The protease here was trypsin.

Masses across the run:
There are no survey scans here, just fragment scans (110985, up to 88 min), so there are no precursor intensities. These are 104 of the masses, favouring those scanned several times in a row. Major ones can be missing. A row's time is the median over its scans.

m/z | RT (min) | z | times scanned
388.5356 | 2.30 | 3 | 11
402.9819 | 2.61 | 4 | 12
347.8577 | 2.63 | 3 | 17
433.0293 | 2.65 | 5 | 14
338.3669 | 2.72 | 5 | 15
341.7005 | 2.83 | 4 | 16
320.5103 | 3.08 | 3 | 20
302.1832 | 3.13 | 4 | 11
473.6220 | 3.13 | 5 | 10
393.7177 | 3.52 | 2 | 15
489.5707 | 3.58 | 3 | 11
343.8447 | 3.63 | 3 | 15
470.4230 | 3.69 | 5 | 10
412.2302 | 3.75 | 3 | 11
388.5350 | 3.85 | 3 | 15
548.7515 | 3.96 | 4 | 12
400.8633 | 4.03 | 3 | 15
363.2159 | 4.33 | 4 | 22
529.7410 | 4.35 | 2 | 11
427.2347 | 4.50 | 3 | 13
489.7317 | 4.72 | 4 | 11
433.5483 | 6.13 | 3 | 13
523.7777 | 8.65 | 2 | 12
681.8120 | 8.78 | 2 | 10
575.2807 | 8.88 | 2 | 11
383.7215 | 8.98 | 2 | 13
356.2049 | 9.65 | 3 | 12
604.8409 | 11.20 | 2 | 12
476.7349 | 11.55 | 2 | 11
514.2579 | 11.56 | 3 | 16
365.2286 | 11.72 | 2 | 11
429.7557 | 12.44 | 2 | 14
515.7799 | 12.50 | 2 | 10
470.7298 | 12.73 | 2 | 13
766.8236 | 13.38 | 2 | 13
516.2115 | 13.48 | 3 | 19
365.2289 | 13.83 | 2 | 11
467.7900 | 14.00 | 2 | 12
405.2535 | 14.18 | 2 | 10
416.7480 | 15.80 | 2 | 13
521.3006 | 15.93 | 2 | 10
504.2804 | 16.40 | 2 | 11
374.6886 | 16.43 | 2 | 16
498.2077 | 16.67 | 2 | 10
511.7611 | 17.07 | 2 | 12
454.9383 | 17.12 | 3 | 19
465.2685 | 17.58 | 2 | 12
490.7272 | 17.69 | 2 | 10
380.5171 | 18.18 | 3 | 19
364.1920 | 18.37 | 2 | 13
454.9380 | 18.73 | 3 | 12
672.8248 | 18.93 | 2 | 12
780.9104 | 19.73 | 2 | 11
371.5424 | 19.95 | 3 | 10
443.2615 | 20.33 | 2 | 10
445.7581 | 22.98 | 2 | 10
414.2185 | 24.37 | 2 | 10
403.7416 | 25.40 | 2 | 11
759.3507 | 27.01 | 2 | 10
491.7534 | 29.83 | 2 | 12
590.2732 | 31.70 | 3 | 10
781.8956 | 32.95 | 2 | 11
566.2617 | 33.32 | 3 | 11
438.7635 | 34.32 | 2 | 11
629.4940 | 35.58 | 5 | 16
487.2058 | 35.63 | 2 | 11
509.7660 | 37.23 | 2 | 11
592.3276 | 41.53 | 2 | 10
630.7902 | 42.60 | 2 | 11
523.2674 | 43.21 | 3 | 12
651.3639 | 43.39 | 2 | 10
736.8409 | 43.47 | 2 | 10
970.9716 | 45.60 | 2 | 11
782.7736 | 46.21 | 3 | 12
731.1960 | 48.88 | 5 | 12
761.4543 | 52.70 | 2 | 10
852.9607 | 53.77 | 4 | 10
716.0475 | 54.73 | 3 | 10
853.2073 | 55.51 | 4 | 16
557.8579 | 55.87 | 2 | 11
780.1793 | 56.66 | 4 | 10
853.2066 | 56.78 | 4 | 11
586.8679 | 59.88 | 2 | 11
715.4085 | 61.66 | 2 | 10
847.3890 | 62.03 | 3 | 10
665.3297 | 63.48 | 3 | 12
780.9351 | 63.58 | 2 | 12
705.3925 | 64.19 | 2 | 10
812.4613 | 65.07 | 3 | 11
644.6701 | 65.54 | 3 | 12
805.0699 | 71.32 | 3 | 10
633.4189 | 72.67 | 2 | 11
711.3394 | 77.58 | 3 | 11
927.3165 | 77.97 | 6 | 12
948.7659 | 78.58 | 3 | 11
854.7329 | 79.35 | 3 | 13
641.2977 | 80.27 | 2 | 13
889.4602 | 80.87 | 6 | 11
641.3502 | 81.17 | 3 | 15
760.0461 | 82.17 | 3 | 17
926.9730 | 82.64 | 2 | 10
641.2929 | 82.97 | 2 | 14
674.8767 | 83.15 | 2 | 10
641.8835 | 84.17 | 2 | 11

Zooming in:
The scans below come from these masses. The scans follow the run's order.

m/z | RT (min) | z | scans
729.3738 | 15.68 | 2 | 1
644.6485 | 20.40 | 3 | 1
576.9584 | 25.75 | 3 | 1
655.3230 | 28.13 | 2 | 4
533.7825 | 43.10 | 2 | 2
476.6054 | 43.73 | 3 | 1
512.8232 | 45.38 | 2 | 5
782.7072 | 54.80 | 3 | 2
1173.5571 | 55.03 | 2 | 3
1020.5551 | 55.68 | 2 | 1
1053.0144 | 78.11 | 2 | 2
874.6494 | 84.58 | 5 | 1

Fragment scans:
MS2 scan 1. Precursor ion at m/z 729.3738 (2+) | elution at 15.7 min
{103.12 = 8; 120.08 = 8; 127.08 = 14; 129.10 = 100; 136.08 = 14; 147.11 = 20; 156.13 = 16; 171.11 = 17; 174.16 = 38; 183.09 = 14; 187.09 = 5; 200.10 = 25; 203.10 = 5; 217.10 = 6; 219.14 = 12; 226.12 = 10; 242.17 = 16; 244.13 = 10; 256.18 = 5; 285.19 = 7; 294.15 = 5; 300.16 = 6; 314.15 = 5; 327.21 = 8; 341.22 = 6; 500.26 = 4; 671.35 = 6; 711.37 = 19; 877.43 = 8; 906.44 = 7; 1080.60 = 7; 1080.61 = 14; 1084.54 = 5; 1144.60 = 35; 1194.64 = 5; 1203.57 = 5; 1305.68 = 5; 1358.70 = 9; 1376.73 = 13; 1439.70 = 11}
Fragment annotation:
129.10 → y1-H2O
1144.60 → y10
200.10 → b2
147.11 → y1
877.43 → y7
1080.60 → y10-CH4SO
314.15 → b3
294.15 → y2
1194.64 → y11-CH4SO
What it could be:
1) AQNPGLNQVEIM[+15.9949]K, 0.90

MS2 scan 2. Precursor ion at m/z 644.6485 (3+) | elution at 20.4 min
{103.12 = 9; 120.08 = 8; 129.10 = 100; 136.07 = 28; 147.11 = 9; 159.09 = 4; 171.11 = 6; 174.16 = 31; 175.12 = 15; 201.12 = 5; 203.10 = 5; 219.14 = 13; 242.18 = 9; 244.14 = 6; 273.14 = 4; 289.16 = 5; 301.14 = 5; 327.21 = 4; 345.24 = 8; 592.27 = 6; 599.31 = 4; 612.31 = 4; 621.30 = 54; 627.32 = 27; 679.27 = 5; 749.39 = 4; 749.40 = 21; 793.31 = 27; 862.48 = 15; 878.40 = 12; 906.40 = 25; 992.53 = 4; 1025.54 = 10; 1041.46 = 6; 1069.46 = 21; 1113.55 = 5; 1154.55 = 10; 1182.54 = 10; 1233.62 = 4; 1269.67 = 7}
Fragment annotation:
621.30 → y5
136.07 → imm(Y)
793.31 → b6
906.40 → b7
1069.46 → b8
862.48 → y7
175.12 → y1
878.40 → a7
1025.54 → y8
1154.55 → a9
1182.54 → b9
120.08 → imm(F)
1041.46 → a8
679.27 → b5
749.39 → y6
What it could be:
1) YRDDENIYIKPSFDR isolated at M+1, 0.99

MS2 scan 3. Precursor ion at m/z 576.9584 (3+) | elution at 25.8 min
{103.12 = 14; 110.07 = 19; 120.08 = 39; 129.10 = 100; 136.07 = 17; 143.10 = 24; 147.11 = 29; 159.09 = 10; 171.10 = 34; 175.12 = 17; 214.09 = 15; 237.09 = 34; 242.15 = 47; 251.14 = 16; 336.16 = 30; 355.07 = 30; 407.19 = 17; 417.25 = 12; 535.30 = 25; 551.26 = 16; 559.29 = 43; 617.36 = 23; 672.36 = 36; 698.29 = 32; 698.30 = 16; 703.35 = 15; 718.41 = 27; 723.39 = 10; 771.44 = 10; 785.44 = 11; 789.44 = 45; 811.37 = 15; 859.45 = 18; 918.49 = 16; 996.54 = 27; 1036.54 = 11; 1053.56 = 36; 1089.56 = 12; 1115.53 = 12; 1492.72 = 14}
Fragment annotation:
789.44 → y7
698.29 → b6
718.41 → y6
617.36 → y5
110.07 → imm(H)
175.12 → y1
918.49 → y8
551.26 → b5
811.37 → b7
417.25 → y3
771.44 → y7-H2O
What it could be:
1) LHGNEM[+15.9949]LEATSLIER, 0.99

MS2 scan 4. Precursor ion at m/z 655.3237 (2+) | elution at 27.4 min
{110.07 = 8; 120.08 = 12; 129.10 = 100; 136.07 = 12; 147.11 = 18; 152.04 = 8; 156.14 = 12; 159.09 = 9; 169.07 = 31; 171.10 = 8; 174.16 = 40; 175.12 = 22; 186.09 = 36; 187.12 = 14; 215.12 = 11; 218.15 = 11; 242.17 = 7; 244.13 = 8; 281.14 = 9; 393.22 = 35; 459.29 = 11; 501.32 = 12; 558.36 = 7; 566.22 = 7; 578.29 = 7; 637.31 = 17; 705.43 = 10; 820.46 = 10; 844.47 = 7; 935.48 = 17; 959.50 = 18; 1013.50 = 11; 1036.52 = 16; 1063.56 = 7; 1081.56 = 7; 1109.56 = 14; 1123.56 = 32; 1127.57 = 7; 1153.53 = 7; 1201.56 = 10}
Fragment annotation:
186.09 → b2
1123.56 → y10
935.48 → y8
1036.52 → y9
120.08 → imm(F)
459.29 → y4
218.15 → y2
705.43 → y6
820.46 → y7
558.36 → y5
What it could be:
1) GQSTDDFVQLAK isolated at M+1, 0.99

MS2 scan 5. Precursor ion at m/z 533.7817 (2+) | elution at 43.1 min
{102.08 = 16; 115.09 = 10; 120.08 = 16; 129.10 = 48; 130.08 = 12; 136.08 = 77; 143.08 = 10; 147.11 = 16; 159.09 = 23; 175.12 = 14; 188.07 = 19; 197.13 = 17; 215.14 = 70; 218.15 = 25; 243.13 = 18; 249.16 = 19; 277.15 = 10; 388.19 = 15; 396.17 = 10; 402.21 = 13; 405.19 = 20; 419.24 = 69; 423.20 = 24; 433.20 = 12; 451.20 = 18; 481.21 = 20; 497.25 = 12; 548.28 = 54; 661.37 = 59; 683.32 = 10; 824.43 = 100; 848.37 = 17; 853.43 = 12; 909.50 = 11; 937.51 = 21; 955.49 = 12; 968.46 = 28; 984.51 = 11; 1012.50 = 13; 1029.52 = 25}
Fragment annotation:
824.43 → y6
136.08 → imm(Y)
215.14 → a2
419.24 → y3
661.37 → y5
548.28 → y4
937.51 → y7
249.16 → IY-CO internal
243.13 → b2
120.08 → imm(F)
388.19 → b3-H2O
175.12 → y1
402.21 → y3-NH3
277.15 → IY internal
What it could be:
1) EIYLEPFR, 0.99

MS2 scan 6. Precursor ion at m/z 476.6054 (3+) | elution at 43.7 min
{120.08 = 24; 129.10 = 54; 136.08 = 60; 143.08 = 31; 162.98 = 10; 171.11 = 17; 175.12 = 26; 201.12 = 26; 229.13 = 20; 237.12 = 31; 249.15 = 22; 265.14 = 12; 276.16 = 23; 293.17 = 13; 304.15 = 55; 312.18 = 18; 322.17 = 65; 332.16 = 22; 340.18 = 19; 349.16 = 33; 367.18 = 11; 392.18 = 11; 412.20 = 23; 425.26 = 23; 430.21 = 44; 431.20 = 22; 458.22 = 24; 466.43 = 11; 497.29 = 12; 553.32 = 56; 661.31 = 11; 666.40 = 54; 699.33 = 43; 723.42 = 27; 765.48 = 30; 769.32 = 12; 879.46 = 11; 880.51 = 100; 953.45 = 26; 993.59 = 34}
Fragment annotation:
880.51 → y7
136.08 → imm(Y)
553.32 → y4
666.40 → y5
993.59 → y8
765.48 → y6
175.12 → y1
425.26 → y3
312.18 → y2
171.11 → b2
497.29 → y8++
392.18 → YID internal
What it could be:
1) LGTYIDVLQIHR, 0.99

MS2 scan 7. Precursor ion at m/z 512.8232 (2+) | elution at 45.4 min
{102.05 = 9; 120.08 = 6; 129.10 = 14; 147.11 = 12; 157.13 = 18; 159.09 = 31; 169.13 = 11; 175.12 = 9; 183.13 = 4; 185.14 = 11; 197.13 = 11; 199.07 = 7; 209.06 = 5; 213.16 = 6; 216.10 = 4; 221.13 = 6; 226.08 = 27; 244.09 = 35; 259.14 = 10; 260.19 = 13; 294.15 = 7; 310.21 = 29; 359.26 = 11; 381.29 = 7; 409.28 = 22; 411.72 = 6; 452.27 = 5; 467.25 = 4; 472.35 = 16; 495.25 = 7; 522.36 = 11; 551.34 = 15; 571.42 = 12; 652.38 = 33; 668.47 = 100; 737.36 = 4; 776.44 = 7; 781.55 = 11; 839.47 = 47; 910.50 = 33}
Fragment annotation:
668.47 → y6
244.09 → b2
310.21 → LPV internal
226.08 → b2-H2O
472.35 → y4
147.11 → y1
571.42 → y5
781.55 → y7
359.26 → y3
102.05 → a1
216.10 → a2
What it could be:
1) ENLPVLVLK, 0.99

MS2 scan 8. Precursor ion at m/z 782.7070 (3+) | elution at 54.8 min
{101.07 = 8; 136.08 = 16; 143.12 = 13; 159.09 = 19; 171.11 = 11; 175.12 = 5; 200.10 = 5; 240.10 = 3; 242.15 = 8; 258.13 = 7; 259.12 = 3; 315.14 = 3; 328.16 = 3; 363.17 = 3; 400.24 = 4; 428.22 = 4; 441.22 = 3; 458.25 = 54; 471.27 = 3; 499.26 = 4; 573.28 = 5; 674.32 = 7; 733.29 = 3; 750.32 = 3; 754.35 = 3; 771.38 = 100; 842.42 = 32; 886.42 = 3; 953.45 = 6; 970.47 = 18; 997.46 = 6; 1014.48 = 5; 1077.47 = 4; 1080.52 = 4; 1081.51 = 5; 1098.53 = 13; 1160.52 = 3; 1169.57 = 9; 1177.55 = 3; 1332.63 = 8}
Fragment annotation:
771.38 → y6
458.25 → y3
842.42 → y7
159.09 → imm(W)
970.47 → y8
136.08 → imm(Y)
1098.53 → y9
143.12 → a2
171.11 → b2
1169.57 → y10
101.07 → imm(Q)
242.15 → b3
1332.63 → y11
674.32 → y5
258.13 → AW internal
953.45 → y8-NH3
997.46 → b9-NH3
175.12 → y1
1081.51 → y9-NH3
200.10 → AQ internal
1014.48 → b9
573.28 → y4
499.26 → b5
1080.52 → y9-H2O
328.16 → AQQ internal
754.35 → y6-NH3
315.14 → WQ internal
1160.52 → b10-NH3
441.22 → y3-NH3
1177.55 → b10
886.42 → b8
363.17 → QYA internal
471.27 → a5
What it could be:
1) GIAWASNWQYAQQAPTDPWR, 0.99

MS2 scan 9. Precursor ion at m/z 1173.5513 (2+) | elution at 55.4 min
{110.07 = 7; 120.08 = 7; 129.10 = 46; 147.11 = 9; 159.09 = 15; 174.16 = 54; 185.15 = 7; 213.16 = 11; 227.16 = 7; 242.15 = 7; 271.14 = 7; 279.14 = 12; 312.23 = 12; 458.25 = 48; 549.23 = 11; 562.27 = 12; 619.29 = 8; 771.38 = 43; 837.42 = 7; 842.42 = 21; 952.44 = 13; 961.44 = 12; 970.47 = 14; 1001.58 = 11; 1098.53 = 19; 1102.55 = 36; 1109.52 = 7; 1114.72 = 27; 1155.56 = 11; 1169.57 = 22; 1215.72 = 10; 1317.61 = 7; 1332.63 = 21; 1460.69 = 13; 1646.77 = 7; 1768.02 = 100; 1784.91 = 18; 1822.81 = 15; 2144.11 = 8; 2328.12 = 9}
Same neutral mass as scan 8, at another charge. The peaks in common include scan 8's b3, y3, y6, y7, y8, y9, y10 and y11.
Fragment annotation:
458.25 → y3
771.38 → y6
1169.57 → y10
842.42 → y7
1332.63 → y11
1098.53 → y9
159.09 → imm(W)
970.47 → y8
1460.69 → y12
1646.77 → y13
242.15 → b3
What it could be:
1) GIAWASNWQYAQQAPTDPWR, 0.99

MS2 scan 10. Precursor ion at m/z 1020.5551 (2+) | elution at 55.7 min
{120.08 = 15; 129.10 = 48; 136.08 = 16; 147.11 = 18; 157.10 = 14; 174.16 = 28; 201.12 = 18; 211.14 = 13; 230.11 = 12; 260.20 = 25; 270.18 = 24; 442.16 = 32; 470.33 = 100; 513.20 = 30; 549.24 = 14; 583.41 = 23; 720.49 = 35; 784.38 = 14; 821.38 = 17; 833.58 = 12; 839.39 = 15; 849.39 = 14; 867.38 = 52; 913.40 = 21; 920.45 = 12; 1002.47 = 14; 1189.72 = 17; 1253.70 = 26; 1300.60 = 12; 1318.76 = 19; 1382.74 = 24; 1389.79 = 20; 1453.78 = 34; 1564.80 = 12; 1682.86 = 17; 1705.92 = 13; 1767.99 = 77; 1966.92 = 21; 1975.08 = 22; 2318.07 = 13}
Fragment annotation:
470.33 → y4
129.10 → a2
720.49 → y6
1453.78 → y12
1253.70 → y10
260.20 → y2
1382.74 → y11
270.18 → b3
583.41 → y5
1389.79 → y12-CH4SO
147.11 → y1
1682.86 → y14
1002.47 → b10-H2O
1705.92 → y15-CH4SO
211.14 → LP internal
1564.80 → y13-NH3
230.11 → TQ internal
What it could be:
1) GVISTQAESM[+15.9949]WIHLPIIK isolated at M+1, 0.95

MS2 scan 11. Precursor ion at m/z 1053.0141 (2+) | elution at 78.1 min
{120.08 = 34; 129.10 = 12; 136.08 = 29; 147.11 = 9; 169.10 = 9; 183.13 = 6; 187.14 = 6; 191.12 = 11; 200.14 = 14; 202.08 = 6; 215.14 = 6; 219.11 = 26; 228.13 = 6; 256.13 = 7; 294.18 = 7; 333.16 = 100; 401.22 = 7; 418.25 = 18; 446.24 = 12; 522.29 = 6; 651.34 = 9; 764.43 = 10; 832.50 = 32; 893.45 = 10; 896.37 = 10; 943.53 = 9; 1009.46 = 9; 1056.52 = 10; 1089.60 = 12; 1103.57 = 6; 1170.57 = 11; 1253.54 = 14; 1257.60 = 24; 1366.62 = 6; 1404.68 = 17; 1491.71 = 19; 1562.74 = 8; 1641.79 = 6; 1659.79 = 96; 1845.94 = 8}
Fragment annotation:
333.16 → b3
1659.79 → y14
120.08 → imm(F)
136.08 → imm(Y)
219.11 → b2
1257.60 → y10
1491.71 → y12
418.25 → a4
1404.68 → y11
200.14 → NL-CO internal
446.24 → b4
1170.57 → y9
191.12 → a2
893.45 → y7
1056.52 → y8
764.43 → y6
651.34 → y5
1562.74 → y13
294.18 → y2
256.13 → PAS internal
522.29 → y4
202.08 → SN internal
228.13 → NL internal
1641.79 → y14-H2O
What it could be:
1) FANLPASFSNYEIEDLFK, 0.99

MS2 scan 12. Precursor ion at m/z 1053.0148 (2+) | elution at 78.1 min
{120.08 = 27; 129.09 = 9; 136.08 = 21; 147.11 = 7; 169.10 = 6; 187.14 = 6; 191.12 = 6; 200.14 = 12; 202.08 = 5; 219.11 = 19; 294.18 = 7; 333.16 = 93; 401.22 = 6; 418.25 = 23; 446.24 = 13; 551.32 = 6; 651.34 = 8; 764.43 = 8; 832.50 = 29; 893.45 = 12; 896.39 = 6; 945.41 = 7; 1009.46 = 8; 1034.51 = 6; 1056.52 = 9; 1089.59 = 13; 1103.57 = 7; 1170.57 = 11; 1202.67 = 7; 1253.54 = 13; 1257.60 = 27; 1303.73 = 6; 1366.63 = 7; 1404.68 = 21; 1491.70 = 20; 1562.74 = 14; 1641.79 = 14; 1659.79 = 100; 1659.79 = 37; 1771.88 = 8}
The same precursor as scan 11 and at about the same time. Recurring here: scan 11's y7, y8, y9, y10, y11, y12, y13 and y14.
Fragment annotation:
1659.79 → y14
333.16 → b3
1257.60 → y10
120.08 → imm(F)
418.25 → a4
136.08 → imm(Y)
1404.68 → y11
1491.70 → y12
219.11 → b2
1641.79 → y14-H2O
1562.74 → y13
446.24 → b4
893.45 → y7
1170.57 → y9
1056.52 → y8
651.34 → y5
764.43 → y6
147.11 → y1
294.18 → y2
191.12 → a2
202.08 → SN internal
What it could be:
1) FANLPASFSNYEIEDLFK, 0.99

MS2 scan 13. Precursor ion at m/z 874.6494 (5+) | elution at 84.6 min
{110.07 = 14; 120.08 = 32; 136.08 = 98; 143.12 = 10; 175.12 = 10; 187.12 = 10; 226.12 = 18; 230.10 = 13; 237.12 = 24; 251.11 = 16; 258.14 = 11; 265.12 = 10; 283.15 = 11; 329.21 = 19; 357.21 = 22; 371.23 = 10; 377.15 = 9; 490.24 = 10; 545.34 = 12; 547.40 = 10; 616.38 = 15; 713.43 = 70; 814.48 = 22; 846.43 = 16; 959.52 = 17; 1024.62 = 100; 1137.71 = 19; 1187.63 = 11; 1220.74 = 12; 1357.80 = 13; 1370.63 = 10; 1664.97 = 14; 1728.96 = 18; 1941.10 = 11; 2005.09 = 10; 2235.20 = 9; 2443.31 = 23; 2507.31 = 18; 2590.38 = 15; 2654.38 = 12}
Fragment annotation:
1024.62 → y10
136.08 → imm(Y)
713.43 → y7
120.08 → imm(F)
237.12 → YT-CO internal
2443.31 → y23-CH4SO
814.48 → y8
357.21 → b4
1137.71 → y11
226.12 → b3-H2O
2507.31 → y23
1728.96 → y16
959.52 → b9
846.43 → b8
616.38 → y6
2590.38 → y24-CH4SO
110.07 → imm(H)
1664.97 → y16-CH4SO
1357.80 → y13-CH4SO
545.34 → y5
2654.38 → y24
1220.74 → y12-CH4SO
1187.63 → b11
258.14 → SGI internal
1941.10 → y18-CH4SO
175.12 → y1
2005.09 → y18
265.12 → YT internal
377.15 → FDN internal
2235.20 → y20
What it could be:
1) VSGILFDNIIDYTTYFGTNTEYIHGIHM[+15.9949]LPLTPASGLIR, 0.90

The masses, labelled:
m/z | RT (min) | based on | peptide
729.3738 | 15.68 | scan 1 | AQNPGLNQVEIM[+15.9949]K
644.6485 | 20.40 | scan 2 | YRDDENIYIKPSFDR isolated at M+1
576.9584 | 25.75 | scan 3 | LHGNEM[+15.9949]LEATSLIER
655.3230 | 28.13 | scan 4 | GQSTDDFVQLAK isolated at M+1
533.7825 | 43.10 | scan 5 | EIYLEPFR
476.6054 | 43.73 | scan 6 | LGTYIDVLQIHR
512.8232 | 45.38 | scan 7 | ENLPVLVLK
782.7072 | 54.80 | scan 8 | GIAWASNWQYAQQAPTDPWR
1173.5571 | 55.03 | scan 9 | GIAWASNWQYAQQAPTDPWR
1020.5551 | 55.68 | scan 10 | GVISTQAESM[+15.9949]WIHLPIIK isolated at M+1
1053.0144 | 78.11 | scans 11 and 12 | FANLPASFSNYEIEDLFK
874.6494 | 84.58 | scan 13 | VSGILFDNIIDYTTYFGTNTEYIHGIHM[+15.9949]LPLTPASGLIR